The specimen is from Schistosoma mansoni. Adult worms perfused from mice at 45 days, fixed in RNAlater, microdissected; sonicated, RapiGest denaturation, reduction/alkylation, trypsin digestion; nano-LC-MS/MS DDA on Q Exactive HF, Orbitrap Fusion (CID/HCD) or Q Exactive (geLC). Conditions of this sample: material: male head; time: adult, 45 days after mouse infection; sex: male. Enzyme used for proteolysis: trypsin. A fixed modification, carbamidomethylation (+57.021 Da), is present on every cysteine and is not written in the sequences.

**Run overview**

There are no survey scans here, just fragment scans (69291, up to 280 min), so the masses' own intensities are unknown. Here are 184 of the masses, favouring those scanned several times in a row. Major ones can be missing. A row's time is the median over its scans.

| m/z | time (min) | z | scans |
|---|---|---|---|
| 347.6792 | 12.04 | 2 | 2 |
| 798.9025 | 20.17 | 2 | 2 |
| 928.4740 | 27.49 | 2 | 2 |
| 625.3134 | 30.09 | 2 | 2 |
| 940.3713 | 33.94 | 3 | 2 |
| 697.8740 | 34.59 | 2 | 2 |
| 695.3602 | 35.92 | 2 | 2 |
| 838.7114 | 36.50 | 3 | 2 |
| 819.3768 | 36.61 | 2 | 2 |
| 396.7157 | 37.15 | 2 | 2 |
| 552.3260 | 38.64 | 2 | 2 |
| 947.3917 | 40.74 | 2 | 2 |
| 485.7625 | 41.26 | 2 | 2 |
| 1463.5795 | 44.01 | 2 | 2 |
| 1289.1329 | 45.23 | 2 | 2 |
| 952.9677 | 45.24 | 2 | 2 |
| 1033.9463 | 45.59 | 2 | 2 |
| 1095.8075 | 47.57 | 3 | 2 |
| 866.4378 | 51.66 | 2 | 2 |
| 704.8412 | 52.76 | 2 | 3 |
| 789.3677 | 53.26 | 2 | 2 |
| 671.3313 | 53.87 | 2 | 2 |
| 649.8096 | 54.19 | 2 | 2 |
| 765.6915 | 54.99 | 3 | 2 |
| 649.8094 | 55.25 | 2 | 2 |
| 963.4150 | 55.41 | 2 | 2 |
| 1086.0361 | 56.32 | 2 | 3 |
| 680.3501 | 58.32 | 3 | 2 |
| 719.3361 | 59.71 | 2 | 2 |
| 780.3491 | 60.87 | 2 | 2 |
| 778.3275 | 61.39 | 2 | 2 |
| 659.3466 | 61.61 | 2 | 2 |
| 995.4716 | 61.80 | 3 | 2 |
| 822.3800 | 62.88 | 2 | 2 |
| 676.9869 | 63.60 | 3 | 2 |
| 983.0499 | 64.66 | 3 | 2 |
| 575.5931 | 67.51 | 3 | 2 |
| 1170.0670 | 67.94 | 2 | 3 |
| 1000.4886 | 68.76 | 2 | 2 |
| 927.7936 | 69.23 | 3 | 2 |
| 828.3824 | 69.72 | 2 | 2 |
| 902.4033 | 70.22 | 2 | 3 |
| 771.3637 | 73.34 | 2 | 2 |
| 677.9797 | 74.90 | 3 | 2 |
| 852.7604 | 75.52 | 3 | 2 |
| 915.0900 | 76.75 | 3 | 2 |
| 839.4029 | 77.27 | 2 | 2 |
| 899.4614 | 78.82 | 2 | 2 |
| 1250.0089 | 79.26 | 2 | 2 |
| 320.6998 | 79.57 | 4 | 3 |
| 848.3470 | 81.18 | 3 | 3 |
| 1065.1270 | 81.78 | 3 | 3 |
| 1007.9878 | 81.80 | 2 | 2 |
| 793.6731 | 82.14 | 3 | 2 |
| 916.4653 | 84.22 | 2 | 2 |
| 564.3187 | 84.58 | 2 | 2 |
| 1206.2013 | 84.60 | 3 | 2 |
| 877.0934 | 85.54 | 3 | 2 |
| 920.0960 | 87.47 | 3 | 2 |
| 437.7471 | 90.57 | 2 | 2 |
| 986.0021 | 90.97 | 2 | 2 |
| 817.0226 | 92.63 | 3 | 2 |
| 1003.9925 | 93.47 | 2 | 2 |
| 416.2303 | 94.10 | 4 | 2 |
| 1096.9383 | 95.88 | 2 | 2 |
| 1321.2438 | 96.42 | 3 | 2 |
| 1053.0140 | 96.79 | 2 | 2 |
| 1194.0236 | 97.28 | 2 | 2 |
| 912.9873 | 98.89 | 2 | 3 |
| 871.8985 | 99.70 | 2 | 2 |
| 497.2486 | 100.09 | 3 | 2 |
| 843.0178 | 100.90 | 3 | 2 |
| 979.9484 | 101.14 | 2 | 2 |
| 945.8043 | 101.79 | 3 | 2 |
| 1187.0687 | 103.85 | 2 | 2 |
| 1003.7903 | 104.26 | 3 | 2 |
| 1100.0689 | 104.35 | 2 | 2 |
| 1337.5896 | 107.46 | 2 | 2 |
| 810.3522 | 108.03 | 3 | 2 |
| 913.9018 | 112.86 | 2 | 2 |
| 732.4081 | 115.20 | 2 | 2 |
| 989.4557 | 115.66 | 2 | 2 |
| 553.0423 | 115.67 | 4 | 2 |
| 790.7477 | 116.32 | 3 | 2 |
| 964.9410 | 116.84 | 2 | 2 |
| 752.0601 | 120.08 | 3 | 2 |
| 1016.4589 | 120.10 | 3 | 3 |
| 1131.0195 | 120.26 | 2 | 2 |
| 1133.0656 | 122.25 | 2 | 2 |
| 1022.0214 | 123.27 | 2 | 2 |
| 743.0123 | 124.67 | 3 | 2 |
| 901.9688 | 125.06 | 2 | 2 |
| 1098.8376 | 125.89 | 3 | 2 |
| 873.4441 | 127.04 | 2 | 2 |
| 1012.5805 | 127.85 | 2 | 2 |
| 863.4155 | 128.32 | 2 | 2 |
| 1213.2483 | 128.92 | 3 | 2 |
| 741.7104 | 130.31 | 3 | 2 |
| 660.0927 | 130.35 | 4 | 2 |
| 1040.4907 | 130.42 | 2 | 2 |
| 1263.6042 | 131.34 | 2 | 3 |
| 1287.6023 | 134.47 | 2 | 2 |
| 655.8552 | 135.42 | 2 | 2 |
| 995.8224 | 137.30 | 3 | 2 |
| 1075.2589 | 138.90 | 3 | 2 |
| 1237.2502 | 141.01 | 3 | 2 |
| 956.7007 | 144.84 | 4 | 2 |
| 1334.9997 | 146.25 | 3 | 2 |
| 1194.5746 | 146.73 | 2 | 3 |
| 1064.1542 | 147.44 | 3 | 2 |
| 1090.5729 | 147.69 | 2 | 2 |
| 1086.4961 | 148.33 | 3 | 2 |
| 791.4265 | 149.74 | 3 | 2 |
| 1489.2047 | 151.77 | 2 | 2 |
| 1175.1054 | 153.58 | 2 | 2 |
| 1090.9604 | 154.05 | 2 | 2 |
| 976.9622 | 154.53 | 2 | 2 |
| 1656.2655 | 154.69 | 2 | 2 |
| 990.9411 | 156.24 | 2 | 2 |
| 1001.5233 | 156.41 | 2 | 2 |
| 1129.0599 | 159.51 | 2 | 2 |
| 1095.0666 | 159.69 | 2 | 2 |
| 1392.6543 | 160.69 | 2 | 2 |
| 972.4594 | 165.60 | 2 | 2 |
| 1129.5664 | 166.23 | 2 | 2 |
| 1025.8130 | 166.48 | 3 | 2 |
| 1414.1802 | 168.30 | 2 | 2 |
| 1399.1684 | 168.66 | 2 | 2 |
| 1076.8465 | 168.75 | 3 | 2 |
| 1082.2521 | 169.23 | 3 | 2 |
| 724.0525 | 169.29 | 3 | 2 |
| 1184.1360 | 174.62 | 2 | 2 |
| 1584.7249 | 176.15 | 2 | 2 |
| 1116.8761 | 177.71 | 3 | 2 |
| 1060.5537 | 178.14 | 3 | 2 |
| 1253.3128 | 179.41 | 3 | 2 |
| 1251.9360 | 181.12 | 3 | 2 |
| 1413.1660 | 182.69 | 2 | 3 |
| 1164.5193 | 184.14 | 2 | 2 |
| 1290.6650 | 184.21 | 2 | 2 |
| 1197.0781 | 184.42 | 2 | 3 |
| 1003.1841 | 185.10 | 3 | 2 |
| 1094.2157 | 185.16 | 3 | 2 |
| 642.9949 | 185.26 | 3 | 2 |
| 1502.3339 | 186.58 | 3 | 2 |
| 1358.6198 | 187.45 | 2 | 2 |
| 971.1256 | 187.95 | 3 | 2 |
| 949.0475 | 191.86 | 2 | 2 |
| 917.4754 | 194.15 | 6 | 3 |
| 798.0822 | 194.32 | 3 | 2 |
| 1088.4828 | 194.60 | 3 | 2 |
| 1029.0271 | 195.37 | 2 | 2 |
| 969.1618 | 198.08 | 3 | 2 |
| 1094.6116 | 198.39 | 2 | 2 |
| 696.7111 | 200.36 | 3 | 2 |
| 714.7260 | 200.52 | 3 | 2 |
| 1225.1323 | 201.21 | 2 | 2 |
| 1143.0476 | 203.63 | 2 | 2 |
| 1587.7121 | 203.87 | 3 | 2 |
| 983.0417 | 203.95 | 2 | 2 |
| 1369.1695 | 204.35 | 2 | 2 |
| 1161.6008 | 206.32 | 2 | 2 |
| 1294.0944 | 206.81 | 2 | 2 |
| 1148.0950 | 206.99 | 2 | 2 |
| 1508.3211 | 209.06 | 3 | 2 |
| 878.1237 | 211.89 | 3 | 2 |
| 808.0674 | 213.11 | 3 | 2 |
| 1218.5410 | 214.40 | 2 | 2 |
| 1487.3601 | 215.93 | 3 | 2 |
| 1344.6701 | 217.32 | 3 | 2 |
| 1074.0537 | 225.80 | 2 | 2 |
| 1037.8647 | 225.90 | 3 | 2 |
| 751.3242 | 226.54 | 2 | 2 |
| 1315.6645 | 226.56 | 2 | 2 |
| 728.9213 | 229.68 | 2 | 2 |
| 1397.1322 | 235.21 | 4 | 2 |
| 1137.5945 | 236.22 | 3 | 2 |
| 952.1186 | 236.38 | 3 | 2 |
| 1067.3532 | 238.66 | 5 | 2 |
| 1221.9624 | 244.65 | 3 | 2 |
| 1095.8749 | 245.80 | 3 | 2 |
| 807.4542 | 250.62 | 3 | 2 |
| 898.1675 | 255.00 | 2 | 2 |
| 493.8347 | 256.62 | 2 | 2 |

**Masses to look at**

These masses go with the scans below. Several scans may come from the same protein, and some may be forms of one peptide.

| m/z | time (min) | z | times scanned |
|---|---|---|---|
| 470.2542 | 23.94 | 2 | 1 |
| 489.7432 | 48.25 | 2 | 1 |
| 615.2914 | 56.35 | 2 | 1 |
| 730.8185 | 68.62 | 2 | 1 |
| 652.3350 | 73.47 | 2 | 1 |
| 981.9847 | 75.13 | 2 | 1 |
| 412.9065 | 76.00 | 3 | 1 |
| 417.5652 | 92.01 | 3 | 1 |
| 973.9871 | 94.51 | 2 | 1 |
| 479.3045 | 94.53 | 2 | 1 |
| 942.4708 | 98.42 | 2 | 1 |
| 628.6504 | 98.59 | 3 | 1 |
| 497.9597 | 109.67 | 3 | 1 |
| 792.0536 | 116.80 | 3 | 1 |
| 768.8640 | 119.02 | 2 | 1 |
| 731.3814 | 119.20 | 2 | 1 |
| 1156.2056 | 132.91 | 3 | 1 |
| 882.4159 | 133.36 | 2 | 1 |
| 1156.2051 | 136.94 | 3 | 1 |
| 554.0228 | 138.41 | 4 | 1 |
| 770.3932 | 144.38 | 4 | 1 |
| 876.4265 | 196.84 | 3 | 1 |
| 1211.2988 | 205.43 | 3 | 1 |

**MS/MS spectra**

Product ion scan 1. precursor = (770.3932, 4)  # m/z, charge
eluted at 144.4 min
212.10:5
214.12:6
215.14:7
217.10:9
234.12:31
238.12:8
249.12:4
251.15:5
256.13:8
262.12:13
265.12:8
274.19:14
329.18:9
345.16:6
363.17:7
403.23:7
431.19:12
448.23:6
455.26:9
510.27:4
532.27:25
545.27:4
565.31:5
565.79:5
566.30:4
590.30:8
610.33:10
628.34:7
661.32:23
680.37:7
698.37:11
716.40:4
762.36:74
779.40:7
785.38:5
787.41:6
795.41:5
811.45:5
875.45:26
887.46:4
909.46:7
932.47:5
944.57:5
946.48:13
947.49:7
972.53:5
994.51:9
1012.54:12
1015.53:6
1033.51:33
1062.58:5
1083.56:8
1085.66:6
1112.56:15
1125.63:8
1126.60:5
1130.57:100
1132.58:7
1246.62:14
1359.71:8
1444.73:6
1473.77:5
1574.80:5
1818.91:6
Peak annotations: 274.19 [y2] | 403.23 [y3] | 532.27 [y4] | 661.32 [y5] | 762.36 [y6] | 875.45 [y7] | 946.48 [y8] | 1033.51 [y9] | 1130.57 [y10] | 565.79 [y10(2+)] | 1444.73 [y13] | 779.40 [y14(2+)] | 262.12 [b2] | 363.17 [b3] | 590.30 [b5] | 1112.56 [y10-H2O] | 1473.77 [y26-H2O(2+)] | 345.16 [b3-H2O] | 1818.91 [b16-NH3] | 909.46 [b16-H2O(2+)] | 234.12 [a2] | 212.10 [int(PN)] | 215.14 [int(IT)] | 238.12 [int(PSA-H2O)] | 249.12 [int(FT)] | 251.15 [int(LH)] | 256.13 [int(PSA)] | 329.18 [int(TNI)] | 698.37 [int(PNHVLH)]
Peptide call: NFTNIYAPNHVLHLSNIPSAITEEEVR, 99%
Source protein: Polypyrimidine tract binding protein, putative (A0A3Q0KMW9)

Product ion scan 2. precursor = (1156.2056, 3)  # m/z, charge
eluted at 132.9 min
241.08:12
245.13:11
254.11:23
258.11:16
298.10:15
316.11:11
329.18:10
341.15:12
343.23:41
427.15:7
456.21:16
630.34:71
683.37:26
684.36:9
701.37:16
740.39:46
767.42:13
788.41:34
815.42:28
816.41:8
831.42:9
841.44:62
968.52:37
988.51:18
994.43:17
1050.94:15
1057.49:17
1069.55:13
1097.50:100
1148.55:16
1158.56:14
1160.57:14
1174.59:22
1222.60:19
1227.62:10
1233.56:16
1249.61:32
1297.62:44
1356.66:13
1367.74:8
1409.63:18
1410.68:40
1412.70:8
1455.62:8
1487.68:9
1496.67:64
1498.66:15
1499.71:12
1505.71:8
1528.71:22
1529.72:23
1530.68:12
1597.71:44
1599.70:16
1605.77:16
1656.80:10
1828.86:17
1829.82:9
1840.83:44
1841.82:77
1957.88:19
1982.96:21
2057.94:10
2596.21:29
Peak annotations: 343.23 [y3] | 683.37 [y7] | 740.39 [y8] | 841.44 [y9] | 1069.55 [y11] | 1227.62 [y13] | 1356.66 [y14] | 1528.71 [y16] | 1656.80 [y17] | 1828.86 [y19] | 1957.88 [y20] | 329.18 [b3] | 1496.67 [y29-NH3(2+)] | 298.10 [int(EGE-H2O)] | 316.11 [int(EGE)] | 341.15 [int(PGGE)]
Peptide call: SLQEGEEVEFYVVEGDKGDEASEVTGPGGEPVK, 90%
Source protein: Y-box binding protein (Q27277)

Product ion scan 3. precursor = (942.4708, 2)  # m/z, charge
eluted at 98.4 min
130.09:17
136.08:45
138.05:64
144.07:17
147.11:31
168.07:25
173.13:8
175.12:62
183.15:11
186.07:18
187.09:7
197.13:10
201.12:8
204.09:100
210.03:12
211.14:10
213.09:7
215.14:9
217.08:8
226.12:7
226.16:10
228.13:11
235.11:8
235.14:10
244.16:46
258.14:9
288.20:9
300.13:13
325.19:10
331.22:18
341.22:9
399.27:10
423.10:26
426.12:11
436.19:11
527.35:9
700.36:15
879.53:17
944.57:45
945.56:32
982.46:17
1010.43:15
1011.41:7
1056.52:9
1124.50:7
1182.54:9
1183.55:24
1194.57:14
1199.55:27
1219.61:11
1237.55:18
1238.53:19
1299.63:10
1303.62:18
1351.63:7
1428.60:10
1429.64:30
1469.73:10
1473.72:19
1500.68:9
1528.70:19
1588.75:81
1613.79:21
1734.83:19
Peak annotations: 147.11 [y1] | 244.16 [y2] | 982.46 [b8] | 1428.60 [b12] | 130.09 [y1-NH3] | 226.16 [y2-H2O] | 136.08 [imm. Y]
Peptide call: RGYIFESETDTEVIPK, 90%
Source protein: glutamine--fructose-6-phosphate transaminase (isomerizing) (A0A3Q0KML9)

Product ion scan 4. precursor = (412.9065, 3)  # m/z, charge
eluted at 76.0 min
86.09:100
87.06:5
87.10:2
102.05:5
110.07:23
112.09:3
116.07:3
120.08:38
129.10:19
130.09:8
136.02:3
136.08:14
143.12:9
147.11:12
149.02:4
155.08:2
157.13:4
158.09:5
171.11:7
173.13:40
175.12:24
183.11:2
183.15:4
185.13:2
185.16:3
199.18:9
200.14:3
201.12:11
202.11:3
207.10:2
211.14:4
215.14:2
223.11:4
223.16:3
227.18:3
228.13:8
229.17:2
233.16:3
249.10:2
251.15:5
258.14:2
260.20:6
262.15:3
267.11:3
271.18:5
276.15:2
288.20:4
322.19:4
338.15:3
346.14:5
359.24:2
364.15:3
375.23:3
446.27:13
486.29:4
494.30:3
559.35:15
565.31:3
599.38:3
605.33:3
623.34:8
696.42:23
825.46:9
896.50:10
Peak annotations: 175.12 [y1] | 288.20 [y2] | 359.24 [y3] | 446.27 [y4] | 559.35 [y5] | 696.42 [y6] | 825.46 [y7] | 896.50 [y8] | 171.11 [b2] | 228.13 [b3] | 158.09 [y1-NH3] | 271.18 [y2-NH3] | 143.12 [a2] | 200.14 [a3] | 338.15 [int(AEH)] | 102.05 [imm. E] | 110.07 [imm. H] | 112.09 [imm. R-NH3]
Peptide call: LGGLAEHLSAIR, 99%
Source protein: glutamine--fructose-6-phosphate transaminase (isomerizing) (A0A3Q0KML9)

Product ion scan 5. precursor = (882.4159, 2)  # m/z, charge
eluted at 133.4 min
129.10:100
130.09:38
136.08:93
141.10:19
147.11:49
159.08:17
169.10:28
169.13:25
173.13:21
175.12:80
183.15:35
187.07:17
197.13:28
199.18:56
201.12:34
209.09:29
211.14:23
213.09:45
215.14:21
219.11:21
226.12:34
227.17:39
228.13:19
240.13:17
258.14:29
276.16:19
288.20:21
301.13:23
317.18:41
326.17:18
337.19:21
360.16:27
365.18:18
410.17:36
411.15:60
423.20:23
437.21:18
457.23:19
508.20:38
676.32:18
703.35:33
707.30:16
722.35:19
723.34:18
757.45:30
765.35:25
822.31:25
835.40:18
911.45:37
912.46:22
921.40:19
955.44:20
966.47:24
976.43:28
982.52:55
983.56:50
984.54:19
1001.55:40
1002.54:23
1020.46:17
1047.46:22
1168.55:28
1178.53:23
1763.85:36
Peak annotations: 147.11 [y1] | 276.16 [y2] | 911.45 [y7] | 1168.55 [y9] | 226.12 [b2] | 129.10 [y1-H2O] | 130.09 [y1-NH3] | 258.14 [y2-H2O] | 209.09 [b2-NH3] | 410.17 [b4-H2O] | 411.15 [b4-NH3] | 508.20 [b5-NH3] | 1047.46 [b10-H2O] | 360.16 [int(PDF)] | 765.35 [int(PDFYIE)] | 136.08 [imm. Y]
Peptide call: QPSDPAWAPDFYIEK, 90%
Source protein: Abl-binding protein-related (A0A3Q0KIR9)

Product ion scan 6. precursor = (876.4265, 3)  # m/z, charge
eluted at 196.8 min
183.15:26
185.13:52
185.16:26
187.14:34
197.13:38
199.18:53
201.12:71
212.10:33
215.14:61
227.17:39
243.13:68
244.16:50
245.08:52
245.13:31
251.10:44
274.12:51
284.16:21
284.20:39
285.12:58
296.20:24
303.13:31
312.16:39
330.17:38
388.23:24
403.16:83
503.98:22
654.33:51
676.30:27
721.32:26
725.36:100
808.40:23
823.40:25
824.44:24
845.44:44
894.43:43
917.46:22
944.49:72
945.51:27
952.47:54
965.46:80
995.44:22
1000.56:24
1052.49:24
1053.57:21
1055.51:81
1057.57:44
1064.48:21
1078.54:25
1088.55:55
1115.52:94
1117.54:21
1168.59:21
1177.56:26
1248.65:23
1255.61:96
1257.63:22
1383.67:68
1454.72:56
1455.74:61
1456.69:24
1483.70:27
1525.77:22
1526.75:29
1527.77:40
Peak annotations: 388.23 [y3] | 654.33 [y5] | 725.36 [y6] | 824.44 [y7] | 1055.51 [y9] | 1168.59 [y10] | 1255.61 [y11] | 1383.67 [y12] | 1454.72 [y13] | 1525.77 [y14] | 303.13 [b3] | 285.12 [b3-H2O] | 312.16 [int(TLD-H2O)] | 330.17 [int(TLD)]
Peptide call: SNTLDESLELAAQSICAVAHEVNR, 90%
Source protein: Abl-binding protein-related (A0A3Q0KIR9)

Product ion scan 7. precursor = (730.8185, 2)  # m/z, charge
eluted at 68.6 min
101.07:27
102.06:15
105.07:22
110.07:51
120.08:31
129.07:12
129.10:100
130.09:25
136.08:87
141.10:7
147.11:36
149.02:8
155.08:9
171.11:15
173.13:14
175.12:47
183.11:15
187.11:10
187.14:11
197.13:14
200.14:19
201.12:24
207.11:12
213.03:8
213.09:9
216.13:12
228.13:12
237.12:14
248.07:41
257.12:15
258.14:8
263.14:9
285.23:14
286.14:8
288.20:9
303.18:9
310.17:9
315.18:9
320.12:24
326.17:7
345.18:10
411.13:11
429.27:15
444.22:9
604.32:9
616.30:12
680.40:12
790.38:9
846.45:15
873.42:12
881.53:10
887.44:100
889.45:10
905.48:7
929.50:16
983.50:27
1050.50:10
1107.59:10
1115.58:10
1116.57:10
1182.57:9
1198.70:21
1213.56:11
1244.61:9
Peak annotations: 175.12 [y1] | 604.32 [y5] | 790.38 [y7] | 887.44 [y8] | 444.22 [y8(2+)] | 1050.50 [y9] | 1213.56 [y10] | 248.07 [b2] | 411.13 [b3] | 102.06 [imm. E] | 136.08 [imm. Y]
Peptide call: SCYYPGECVVAR, 99%
Source protein: glutamine--fructose-6-phosphate transaminase (isomerizing) (A0A3Q0KML9)

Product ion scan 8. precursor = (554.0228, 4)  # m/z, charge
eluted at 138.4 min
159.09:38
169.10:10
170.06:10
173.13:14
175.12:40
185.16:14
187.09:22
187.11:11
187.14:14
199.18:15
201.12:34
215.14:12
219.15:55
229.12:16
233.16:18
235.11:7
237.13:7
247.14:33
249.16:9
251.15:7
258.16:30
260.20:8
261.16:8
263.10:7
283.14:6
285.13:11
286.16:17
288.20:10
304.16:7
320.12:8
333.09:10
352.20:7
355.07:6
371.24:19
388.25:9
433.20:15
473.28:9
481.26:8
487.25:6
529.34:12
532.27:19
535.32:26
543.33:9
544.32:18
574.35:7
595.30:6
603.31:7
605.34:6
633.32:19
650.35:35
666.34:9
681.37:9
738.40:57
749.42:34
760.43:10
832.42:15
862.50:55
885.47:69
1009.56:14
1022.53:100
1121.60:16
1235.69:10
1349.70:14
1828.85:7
Peak annotations: 175.12 [y1] | 288.20 [y2] | 473.28 [y4] | 544.32 [y5] | 681.37 [y6] | 738.40 [y7] | 885.47 [y8] | 1022.53 [y9] | 1121.60 [y10] | 1349.70 [y12] | 1828.85 [y16] | 286.16 [b2] | 258.16 [a2] | 333.09 [int(DGC)] | 159.09 [imm. W]
Peptide call: VWVDGCFDLVHFGHANALR, 99%
Source protein: ethanolamine-phosphate cytidylyltransferase (A0A3Q0KQW9)
Probable co-eluting peptide: VFIVDFGLAK, charge 2, m/z 554.82; its peaks: 247.14 [b2] | 388.25 [y4] | 535.32 [y5] | 650.35 [y6] | 749.42 [y7] | 862.50 [y8] | 1009.56 [y9]

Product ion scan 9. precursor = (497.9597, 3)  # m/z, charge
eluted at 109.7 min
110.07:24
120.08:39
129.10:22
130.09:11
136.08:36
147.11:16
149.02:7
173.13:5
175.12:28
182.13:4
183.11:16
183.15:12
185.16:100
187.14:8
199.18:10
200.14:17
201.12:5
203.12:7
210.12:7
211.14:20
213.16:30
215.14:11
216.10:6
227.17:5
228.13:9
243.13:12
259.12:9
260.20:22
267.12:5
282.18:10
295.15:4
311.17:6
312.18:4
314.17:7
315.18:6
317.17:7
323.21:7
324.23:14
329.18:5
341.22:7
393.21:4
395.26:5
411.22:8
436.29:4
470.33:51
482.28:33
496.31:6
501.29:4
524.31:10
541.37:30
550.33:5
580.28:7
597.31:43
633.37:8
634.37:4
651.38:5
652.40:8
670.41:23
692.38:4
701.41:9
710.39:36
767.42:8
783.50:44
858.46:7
Peak annotations: 175.12 [y1] | 312.18 [y2] | 482.28 [y4] | 597.31 [y5] | 710.39 [y6] | 228.13 [b2] | 341.22 [b3] | 295.15 [y2-NH3] | 580.28 [y5-NH3] | 210.12 [b2-H2O] | 323.21 [b3-H2O] | 436.29 [b4-H2O] | 550.33 [b5-H2O] | 651.38 [b6-H2O] | 200.14 [a2] | 311.17 [int(INT-H2O)] | 329.18 [int(INT)] | 110.07 [imm. H]
Peptide call: QVIINTLLN(+0.98)GLHR, 99%
Source protein: glutamine--fructose-6-phosphate transaminase (isomerizing) (A0A3Q0KML9)

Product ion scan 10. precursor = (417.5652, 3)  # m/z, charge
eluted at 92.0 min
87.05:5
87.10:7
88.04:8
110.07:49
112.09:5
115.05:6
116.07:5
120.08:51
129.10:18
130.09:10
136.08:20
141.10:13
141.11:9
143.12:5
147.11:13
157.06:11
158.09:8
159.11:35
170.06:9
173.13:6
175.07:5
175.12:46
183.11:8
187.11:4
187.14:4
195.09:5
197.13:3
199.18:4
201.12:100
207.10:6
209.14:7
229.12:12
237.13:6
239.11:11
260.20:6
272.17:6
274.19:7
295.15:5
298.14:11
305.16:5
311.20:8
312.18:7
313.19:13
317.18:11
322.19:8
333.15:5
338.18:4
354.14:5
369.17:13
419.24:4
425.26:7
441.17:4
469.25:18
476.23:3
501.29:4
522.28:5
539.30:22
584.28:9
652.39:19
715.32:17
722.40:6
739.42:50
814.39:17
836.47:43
Peak annotations: 175.12 [y1] | 312.18 [y2] | 425.26 [y3] | 539.30 [y4] | 652.39 [y5] | 739.42 [y6] | 836.47 [y7] | 229.12 [b2] | 158.09 [y1-NH3] | 295.15 [y2-NH3] | 522.28 [y4-NH3] | 722.40 [y6-NH3] | 298.14 [b3-H2O] | 88.04 [a1] | 201.12 [a2] | 159.11 [int(SV-CO)] | 187.11 [int(SV)] | 197.13 [int(VP)] | 87.05 [imm. N] | 110.07 [imm. H] | 112.09 [imm. R-NH3]
Peptide call: DLSVPSINLHR, 99%
Source protein: Polypyrimidine tract binding protein, putative (A0A3Q0KMW9)

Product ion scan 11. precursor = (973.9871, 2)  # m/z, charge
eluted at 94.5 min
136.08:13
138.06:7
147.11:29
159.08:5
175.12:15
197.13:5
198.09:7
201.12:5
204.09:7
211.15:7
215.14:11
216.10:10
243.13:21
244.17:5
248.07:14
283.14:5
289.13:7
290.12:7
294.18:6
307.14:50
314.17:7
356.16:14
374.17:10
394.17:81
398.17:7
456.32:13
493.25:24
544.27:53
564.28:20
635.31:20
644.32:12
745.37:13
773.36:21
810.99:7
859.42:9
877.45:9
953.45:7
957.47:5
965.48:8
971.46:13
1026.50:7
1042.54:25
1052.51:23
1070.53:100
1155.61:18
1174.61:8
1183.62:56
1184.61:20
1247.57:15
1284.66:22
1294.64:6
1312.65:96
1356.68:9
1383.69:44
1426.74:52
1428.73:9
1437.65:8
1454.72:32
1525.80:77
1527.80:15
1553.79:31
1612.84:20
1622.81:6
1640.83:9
Peak annotations: 147.11 [y1] | 307.14 [y2] | 394.17 [y3] | 493.25 [y4] | 564.28 [y5] | 635.31 [y6] | 877.45 [y8] | 1174.61 [y11] | 243.13 [b2] | 374.17 [b3] | 644.32 [b5] | 773.36 [b6] | 971.46 [b8] | 1070.53 [b9] | 1183.62 [b10] | 1312.65 [b11] | 1383.69 [b12] | 1454.72 [b13] | 1553.79 [b14] | 1640.83 [b15] | 289.13 [y2-H2O] | 290.12 [y2-NH3] | 859.42 [y8-H2O] | 953.45 [b8-H2O] | 1052.51 [b9-H2O] | 1294.64 [b11-H2O] | 1622.81 [b15-H2O] | 215.14 [a2] | 1042.54 [a9] | 1155.61 [a10] | 1284.66 [a11] | 1426.74 [a13] | 1525.80 [a14] | 1612.84 [a15] | 965.48 [precursor-NH3(2+)] | 201.12 [int(TV)] | 248.07 [int(SC)] | 314.17 [int(LEA)]
Peptide call: LEMNREPTVLEAAVSCK, 99%
Source protein: proteasome endopeptidase complex (G4V926)

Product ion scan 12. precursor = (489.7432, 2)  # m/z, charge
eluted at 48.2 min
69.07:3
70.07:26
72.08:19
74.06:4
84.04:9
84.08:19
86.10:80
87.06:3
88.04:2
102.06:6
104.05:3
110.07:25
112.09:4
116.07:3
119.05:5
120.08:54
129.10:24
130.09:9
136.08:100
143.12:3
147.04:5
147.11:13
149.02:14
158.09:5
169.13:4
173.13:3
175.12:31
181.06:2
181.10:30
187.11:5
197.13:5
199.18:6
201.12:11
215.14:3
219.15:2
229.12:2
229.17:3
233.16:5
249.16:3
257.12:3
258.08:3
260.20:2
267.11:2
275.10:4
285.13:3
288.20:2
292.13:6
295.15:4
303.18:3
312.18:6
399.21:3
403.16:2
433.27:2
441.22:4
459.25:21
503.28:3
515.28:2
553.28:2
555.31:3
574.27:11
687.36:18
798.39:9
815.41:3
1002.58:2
Peak annotations: 175.12 [y1] | 312.18 [y2] | 459.25 [y3] | 574.27 [y4] | 687.36 [y5] | 815.41 [y6] | 292.13 [b2] | 158.09 [y1-NH3] | 295.15 [y2-NH3] | 798.39 [y6-NH3] | 399.21 [y6-H2O(2+)] | 275.10 [b2-NH3] | 285.13 [int(FH)] | 84.04 [imm. Q-NH3] | 86.10 [imm. L/I] | 88.04 [imm. D] | 110.07 [imm. H] | 112.09 [imm. R-NH3] | 120.08 [imm. F] | 136.08 [imm. Y]
Peptide call: YQLDFHR, 99%
Source protein: proteasome endopeptidase complex (G4V926)

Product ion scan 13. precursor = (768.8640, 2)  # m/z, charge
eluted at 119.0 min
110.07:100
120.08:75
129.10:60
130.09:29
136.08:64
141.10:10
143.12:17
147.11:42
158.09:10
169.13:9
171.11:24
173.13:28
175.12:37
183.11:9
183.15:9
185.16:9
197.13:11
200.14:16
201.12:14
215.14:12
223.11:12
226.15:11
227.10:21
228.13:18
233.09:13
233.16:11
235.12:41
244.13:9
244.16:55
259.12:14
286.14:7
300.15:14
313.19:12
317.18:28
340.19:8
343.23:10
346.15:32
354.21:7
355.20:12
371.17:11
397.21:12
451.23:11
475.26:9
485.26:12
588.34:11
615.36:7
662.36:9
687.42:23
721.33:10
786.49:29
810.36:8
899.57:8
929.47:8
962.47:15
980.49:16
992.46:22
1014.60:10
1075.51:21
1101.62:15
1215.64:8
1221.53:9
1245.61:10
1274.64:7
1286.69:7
Peak annotations: no assignments
Peptide call: unassigned

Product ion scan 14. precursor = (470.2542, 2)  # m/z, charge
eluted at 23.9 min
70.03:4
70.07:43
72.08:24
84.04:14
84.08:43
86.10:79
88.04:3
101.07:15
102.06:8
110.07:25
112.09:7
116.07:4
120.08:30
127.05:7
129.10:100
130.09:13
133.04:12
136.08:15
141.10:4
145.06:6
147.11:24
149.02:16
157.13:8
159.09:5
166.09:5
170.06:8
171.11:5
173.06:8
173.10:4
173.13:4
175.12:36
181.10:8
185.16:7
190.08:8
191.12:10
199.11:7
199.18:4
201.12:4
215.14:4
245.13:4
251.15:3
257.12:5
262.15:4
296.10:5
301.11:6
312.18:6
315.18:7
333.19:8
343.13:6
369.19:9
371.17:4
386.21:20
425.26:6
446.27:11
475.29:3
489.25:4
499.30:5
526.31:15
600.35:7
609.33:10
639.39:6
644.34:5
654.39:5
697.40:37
Peak annotations: 175.12 [y1] | 312.18 [y2] | 425.26 [y3] | 526.31 [y4] | 639.39 [y5] | 173.06 [b2] | 301.11 [b3] | 88.04 [a1] | 145.06 [a2] | 84.04 [imm. Q-NH3] | 86.10 [imm. L/I] | 101.07 [imm. Q] | 110.07 [imm. H] | 112.09 [imm. R-NH3]
Peptide call: N(+0.98)GQLTIHR, 85% / other, 15%
Source protein: glutamine--fructose-6-phosphate transaminase (isomerizing) (A0A3Q0KML9)

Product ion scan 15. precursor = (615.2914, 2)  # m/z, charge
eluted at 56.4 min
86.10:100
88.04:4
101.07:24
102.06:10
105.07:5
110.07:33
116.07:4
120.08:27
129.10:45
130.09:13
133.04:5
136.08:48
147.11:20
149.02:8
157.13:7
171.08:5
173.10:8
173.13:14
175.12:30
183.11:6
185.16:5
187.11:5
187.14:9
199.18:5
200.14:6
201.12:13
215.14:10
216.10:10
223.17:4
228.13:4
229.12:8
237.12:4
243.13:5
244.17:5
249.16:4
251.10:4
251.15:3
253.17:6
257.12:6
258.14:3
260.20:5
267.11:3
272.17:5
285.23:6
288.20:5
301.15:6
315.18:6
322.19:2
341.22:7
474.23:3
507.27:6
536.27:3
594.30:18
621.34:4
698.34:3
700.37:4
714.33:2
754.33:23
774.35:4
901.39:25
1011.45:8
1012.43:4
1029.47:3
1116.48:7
Peak annotations: 175.12 [y1] | 322.19 [y2] | 507.27 [y4] | 594.30 [y5] | 754.33 [y6] | 901.39 [y7] | 1029.47 [y8] | 1116.48 [y9] | 201.12 [b2] | 1011.45 [y8-H2O] | 1012.43 [y8-NH3] | 183.11 [b2-H2O] | 173.13 [a2] | 216.10 [int(SQ)] | 86.10 [imm. L/I] | 101.07 [imm. Q] | 120.08 [imm. F] | 133.04 [imm. C(cam)]
Peptide call: ISQFCSGQFR, 99%
Source protein: ethanolamine-phosphate cytidylyltransferase (A0A3Q0KQW9)

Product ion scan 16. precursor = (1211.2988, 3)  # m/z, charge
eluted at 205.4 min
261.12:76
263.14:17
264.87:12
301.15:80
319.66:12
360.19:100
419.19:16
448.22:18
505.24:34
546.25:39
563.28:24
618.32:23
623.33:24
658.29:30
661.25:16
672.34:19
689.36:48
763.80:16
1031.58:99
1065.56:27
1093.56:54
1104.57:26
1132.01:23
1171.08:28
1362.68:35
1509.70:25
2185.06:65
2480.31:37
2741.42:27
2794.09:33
Peak annotations: 448.22 [y3] | 505.24 [y4] | 618.32 [y5] | 689.36 [y6] | 263.14 [b2] | 563.28 [b5] | 301.15 [y5-NH3(2+)] | 672.34 [y6-NH3] | 546.25 [b5-NH3] | 360.19 [int(PYV)]
Peptide call: YVSNVIIDAPYVIPPSLLDHFNVNYVAIGWDK, 60% / other, 40%
Source protein: ethanolamine-phosphate cytidylyltransferase (A0A3Q0KQW9), if the peptide is right

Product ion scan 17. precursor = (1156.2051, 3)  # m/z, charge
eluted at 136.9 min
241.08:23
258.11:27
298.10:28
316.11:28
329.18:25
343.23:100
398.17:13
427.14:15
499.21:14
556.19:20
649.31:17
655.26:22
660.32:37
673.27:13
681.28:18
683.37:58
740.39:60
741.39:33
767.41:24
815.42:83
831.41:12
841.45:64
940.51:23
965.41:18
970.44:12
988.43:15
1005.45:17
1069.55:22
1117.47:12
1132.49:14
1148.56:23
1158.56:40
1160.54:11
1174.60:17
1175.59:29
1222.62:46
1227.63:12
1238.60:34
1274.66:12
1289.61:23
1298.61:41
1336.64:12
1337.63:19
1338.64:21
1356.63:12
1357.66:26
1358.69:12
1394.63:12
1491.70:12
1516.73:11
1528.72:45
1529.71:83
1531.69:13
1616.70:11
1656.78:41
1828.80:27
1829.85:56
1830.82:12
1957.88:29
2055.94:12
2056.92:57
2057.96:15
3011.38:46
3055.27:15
Same precursor as scan 2, but 4 min later. The peaks in common include that scan's y7, y8, y9, y11, y13, y16, y17 and y20.
Peak annotations: 343.23 [y3] | 683.37 [y7] | 740.39 [y8] | 841.45 [y9] | 940.51 [y10] | 1069.55 [y11] | 1227.63 [y13] | 1528.72 [y16] | 1656.78 [y17] | 1957.88 [y20] | 329.18 [b3] | 1338.64 [y14-H2O] | 970.44 [y20-H2O(2+)] | 1289.61 [y25-NH3(2+)] | 1491.70 [b13-H2O] | 298.10 [int(EGE-H2O)] | 316.11 [int(EGE)]
Peptide call: SLQEGEEVEFYVVEGDKGDEASEVTGPGGEPVK, 90%
Source protein: Y-box binding protein (Q27277)

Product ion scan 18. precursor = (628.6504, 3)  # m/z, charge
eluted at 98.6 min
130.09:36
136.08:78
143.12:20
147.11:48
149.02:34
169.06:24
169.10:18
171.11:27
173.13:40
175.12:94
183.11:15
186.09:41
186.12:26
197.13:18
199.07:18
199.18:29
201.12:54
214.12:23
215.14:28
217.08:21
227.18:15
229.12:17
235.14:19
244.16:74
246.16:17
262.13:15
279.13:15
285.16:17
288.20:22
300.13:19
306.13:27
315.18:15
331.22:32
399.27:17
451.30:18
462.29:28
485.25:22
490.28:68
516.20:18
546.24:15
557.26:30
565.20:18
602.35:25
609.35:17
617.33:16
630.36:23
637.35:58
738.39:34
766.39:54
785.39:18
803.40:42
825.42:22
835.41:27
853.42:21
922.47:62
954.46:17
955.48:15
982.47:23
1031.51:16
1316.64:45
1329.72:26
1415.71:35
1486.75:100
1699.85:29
The same neutral mass as scan 3, at another charge and at about the same time. Shared peaks include scan 3's b8, y1 and y2.
Peak annotations: 147.11 [y1] | 244.16 [y2] | 490.28 [b4] | 637.35 [b5] | 766.39 [b6] | 853.42 [b7] | 982.47 [b8] | 130.09 [y1-NH3] | 835.41 [b7-H2O] | 462.29 [a4] | 609.35 [a5] | 738.39 [a6] | 825.42 [a7] | 136.08 [imm. Y]
Peptide call: RGYIFESETDTEVIPK, 90%
Source protein: glutamine--fructose-6-phosphate transaminase (isomerizing) (A0A3Q0KML9)

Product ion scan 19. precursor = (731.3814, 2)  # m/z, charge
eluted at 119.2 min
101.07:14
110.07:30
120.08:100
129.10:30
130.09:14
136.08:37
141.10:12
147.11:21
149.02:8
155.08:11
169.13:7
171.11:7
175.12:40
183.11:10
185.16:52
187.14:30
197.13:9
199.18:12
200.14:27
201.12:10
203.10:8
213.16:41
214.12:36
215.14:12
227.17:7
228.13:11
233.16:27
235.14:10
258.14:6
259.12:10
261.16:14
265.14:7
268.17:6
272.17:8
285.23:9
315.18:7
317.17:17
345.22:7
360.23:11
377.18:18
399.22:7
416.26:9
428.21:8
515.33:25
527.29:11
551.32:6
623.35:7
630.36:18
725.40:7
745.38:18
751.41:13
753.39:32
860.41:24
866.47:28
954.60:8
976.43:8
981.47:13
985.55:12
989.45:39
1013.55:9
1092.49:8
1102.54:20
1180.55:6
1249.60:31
Peak annotations: 175.12 [y1] | 345.22 [y3] | 416.26 [y4] | 515.33 [y5] | 630.36 [y6] | 745.38 [y7] | 860.41 [y8] | 989.45 [y9] | 1102.54 [y10] | 1249.60 [y11] | 213.16 [b2] | 360.23 [b3] | 185.16 [a2] | 120.08 [imm. F]
Peptide call: VIFLEDDDVAAVR, 99%
Source protein: glutamine--fructose-6-phosphate transaminase (isomerizing) (A0A3Q0KML9)

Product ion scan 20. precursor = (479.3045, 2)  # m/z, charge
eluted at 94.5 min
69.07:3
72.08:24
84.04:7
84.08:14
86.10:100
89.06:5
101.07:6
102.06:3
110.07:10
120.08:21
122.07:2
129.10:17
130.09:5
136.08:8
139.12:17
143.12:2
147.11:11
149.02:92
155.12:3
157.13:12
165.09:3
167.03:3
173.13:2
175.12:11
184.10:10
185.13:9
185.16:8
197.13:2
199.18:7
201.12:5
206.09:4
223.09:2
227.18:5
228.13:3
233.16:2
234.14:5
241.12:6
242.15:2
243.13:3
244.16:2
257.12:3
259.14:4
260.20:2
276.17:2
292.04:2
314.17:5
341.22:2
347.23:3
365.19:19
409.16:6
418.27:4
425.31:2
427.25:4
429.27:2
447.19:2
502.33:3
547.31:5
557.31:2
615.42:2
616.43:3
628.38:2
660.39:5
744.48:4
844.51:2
Peak annotations: 147.11 [y1] | 234.14 [y2] | 347.23 [y3] | 418.27 [y4] | 547.31 [y5] | 660.39 [y6] | 844.51 [y8] | 185.13 [b2] | 129.10 [y1-H2O] | 130.09 [y1-NH3] | 201.12 [y4-NH3(2+)] | 157.13 [a2] | 314.17 [int(IEA)] | 427.25 [int(AIIE)] | 84.04 [imm. E-H2O] | 84.08 [imm. K-NH3] | 86.10 [imm. L/I] | 102.06 [imm. E]
Peptide call: IAIIEALSK, 99%
Source protein: glutamine--fructose-6-phosphate transaminase (isomerizing) (A0A3Q0KML9)

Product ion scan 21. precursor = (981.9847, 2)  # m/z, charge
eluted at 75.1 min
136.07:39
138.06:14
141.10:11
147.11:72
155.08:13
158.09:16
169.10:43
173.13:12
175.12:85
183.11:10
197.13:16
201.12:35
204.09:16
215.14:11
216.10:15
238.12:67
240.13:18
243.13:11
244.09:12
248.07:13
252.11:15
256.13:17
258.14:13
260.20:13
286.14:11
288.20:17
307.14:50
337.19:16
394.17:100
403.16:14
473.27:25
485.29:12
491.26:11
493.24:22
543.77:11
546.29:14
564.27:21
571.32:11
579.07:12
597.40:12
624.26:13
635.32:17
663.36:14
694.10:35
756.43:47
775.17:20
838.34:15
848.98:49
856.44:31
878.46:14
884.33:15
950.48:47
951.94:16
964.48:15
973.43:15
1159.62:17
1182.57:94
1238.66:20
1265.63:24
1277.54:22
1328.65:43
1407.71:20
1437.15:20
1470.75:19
Against scan 11, this peptide measures about 16.00 Da heavier. Recurring here: that scan's b2, y1, y2, y3, y4, y5 and y6. Shifted by that mass: scan 11's b11 to 1328.65, b13 to 1470.75.
Peak annotations: 147.11 [y1] | 307.14 [y2] | 394.17 [y3] | 493.24 [y4] | 564.27 [y5] | 635.32 [y6] | 243.13 [b2] | 543.77 [b9(2+)] | 1328.65 [b11] | 1470.75 [b13] | 1182.57 [b10-NH3] | 215.14 [a2] | 240.13 [int(AVS-H2O)] | 258.14 [int(AVS)]
Peptide call: LEM(+15.99)NREPTVLEAAVSCK, 99%
Source protein: proteasome endopeptidase complex (G4V926)

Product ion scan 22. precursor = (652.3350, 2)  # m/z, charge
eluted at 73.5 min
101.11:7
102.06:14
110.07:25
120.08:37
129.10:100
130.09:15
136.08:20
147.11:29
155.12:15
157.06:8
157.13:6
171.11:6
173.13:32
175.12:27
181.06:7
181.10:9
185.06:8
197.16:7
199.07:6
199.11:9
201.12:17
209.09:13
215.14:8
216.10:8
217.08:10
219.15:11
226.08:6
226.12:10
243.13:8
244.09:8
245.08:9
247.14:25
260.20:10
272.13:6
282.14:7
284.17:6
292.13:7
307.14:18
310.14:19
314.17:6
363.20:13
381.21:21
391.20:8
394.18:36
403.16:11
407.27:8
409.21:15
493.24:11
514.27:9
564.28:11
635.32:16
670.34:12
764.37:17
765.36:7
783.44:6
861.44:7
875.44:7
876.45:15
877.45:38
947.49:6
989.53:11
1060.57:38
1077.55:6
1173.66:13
Against scan 11, the neutral mass is about 643.30 Da lighter. Shared peaks include scan 11's y1, y2, y3, y4, y5, y6 and y8.
Peak annotations: 147.11 [y1] | 307.14 [y2] | 394.18 [y3] | 493.24 [y4] | 564.28 [y5] | 635.32 [y6] | 764.37 [y7] | 877.45 [y8] | 1077.55 [y10] | 129.10 [y1-H2O] | 130.09 [y1-NH3] | 209.09 [b2-H2O] | 310.14 [b3-H2O] | 409.21 [b4-H2O] | 102.06 [a1] | 199.11 [a2] | 272.13 [int(EAA)] | 314.17 [int(LEA)] | 101.11 [imm. K]
Peptide call: EPTVLEAAVSCK, 99%
Source protein: proteasome endopeptidase complex (G4V926)

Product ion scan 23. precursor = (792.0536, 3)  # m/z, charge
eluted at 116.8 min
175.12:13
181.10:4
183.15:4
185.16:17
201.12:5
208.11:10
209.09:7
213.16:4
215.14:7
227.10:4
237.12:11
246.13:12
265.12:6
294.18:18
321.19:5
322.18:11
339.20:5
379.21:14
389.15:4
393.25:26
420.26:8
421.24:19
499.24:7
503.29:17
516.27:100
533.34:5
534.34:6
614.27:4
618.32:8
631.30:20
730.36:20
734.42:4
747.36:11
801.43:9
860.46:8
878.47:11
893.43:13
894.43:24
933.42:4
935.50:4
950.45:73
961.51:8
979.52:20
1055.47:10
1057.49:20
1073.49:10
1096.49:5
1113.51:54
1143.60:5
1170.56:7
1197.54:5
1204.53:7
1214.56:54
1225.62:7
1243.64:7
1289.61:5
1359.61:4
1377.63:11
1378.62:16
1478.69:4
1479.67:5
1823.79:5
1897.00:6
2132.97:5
Peak annotations: 175.12 [y1] | 379.21 [y3] | 516.27 [y4] | 631.30 [y5] | 730.36 [y6] | 893.43 [y7] | 950.45 [y8] | 1113.51 [y9] | 1214.56 [y10] | 1377.63 [y11] | 1823.79 [y17] | 339.20 [b3] | 499.24 [y4-NH3] | 614.27 [y5-NH3] | 933.42 [y8-NH3] | 1096.49 [y9-NH3] | 1197.54 [y10-NH3] | 1359.61 [y11-H2O] | 208.11 [b2-H2O] | 209.09 [b2-NH3] | 321.19 [b3-H2O] | 322.18 [b3-NH3] | 420.26 [b4-H2O] | 421.24 [b4-NH3] | 533.34 [b5-H2O] | 734.42 [b8-H2O] | 878.47 [b10-H2O] | 979.52 [b11-H2O] | 1243.64 [b13-H2O] | 185.16 [int(IV-CO)] | 213.16 [int(IV)] | 237.12 [int(TY-CO)] | 265.12 [int(TY)] | 1378.62 [y11+i]
Peptide call: QPIVIGGSGSTYTYGYVDHGFR, 99%
Source protein: proteasome endopeptidase complex (G4V926)

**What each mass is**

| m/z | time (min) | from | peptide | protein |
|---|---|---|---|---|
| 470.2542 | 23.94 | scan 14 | N(+0.98)GQLTIHR | glutamine--fructose-6-phosphate transaminase (isomerizing) (A0A3Q0KML9) |
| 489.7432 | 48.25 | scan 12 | YQLDFHR | proteasome endopeptidase complex (G4V926) |
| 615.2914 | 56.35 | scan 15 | ISQFCSGQFR | ethanolamine-phosphate cytidylyltransferase (A0A3Q0KQW9) |
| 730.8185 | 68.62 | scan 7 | SCYYPGECVVAR | glutamine--fructose-6-phosphate transaminase (isomerizing) (A0A3Q0KML9) |
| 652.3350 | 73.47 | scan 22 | EPTVLEAAVSCK | proteasome endopeptidase complex (G4V926) |
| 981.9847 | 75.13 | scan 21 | LEM(+15.99)NREPTVLEAAVSCK | proteasome endopeptidase complex (G4V926) |
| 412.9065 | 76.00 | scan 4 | LGGLAEHLSAIR | glutamine--fructose-6-phosphate transaminase (isomerizing) (A0A3Q0KML9) |
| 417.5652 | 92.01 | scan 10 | DLSVPSINLHR | Polypyrimidine tract binding protein, putative (A0A3Q0KMW9) |
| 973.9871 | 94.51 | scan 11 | LEMNREPTVLEAAVSCK | proteasome endopeptidase complex (G4V926) |
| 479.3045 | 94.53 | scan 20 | IAIIEALSK | glutamine--fructose-6-phosphate transaminase (isomerizing) (A0A3Q0KML9) |
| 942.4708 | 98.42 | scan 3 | RGYIFESETDTEVIPK | glutamine--fructose-6-phosphate transaminase (isomerizing) (A0A3Q0KML9) |
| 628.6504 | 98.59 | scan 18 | RGYIFESETDTEVIPK | glutamine--fructose-6-phosphate transaminase (isomerizing) (A0A3Q0KML9) |
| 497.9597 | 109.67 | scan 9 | QVIINTLLN(+0.98)GLHR | glutamine--fructose-6-phosphate transaminase (isomerizing) (A0A3Q0KML9) |
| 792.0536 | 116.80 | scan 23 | QPIVIGGSGSTYTYGYVDHGFR | proteasome endopeptidase complex (G4V926) |
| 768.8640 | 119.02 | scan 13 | unassigned | - |
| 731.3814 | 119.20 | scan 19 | VIFLEDDDVAAVR | glutamine--fructose-6-phosphate transaminase (isomerizing) (A0A3Q0KML9) |
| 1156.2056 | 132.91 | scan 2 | SLQEGEEVEFYVVEGDKGDEASEVTGPGGEPVK | Y-box binding protein (Q27277) |
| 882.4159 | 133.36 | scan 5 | QPSDPAWAPDFYIEK | Abl-binding protein-related (A0A3Q0KIR9) |
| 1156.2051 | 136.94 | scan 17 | SLQEGEEVEFYVVEGDKGDEASEVTGPGGEPVK | Y-box binding protein (Q27277) |
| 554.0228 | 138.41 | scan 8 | VWVDGCFDLVHFGHANALR | ethanolamine-phosphate cytidylyltransferase (A0A3Q0KQW9) |
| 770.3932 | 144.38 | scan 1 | NFTNIYAPNHVLHLSNIPSAITEEEVR | Polypyrimidine tract binding protein, putative (A0A3Q0KMW9) |
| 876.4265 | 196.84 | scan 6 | SNTLDESLELAAQSICAVAHEVNR | Abl-binding protein-related (A0A3Q0KIR9) |
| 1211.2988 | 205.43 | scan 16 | YVSNVIIDAPYVIPPSLLDHFNVNYVAIGWDK (uncertain) | ethanolamine-phosphate cytidylyltransferase (A0A3Q0KQW9), if the peptide is right |

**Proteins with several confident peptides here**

- Scans 1 and 10: 2 peptides of Polypyrimidine tract binding protein, putative (A0A3Q0KMW9). These scans cover residues 17-27 and 517-543 of its 603 residues.
- Scans 3, 4, 7, 9, 14, 18, 19 and 20: 7 peptides of glutamine--fructose-6-phosphate transaminase (isomerizing) (A0A3Q0KML9). These scans cover residues 17-29, 147-162, 199-210, 295-315, 373-384 and 524-532 of its 701 residues.
- Scans 5 and 6: 2 peptides of Abl-binding protein-related (A0A3Q0KIR9). These scans cover residues 37-60 and 511-525 of its 581 residues.
- Scans 8 and 15: 2 peptides of ethanolamine-phosphate cytidylyltransferase (A0A3Q0KQW9). These scans cover residues 14-32 and 233-242 of its 412 residues. Scan 16 may belong here too.
- Scans 11, 12, 21, 22 and 23: 4 peptides of proteasome endopeptidase complex (G4V926). These scans cover residues 86-109 and 148-169 of its 225 residues.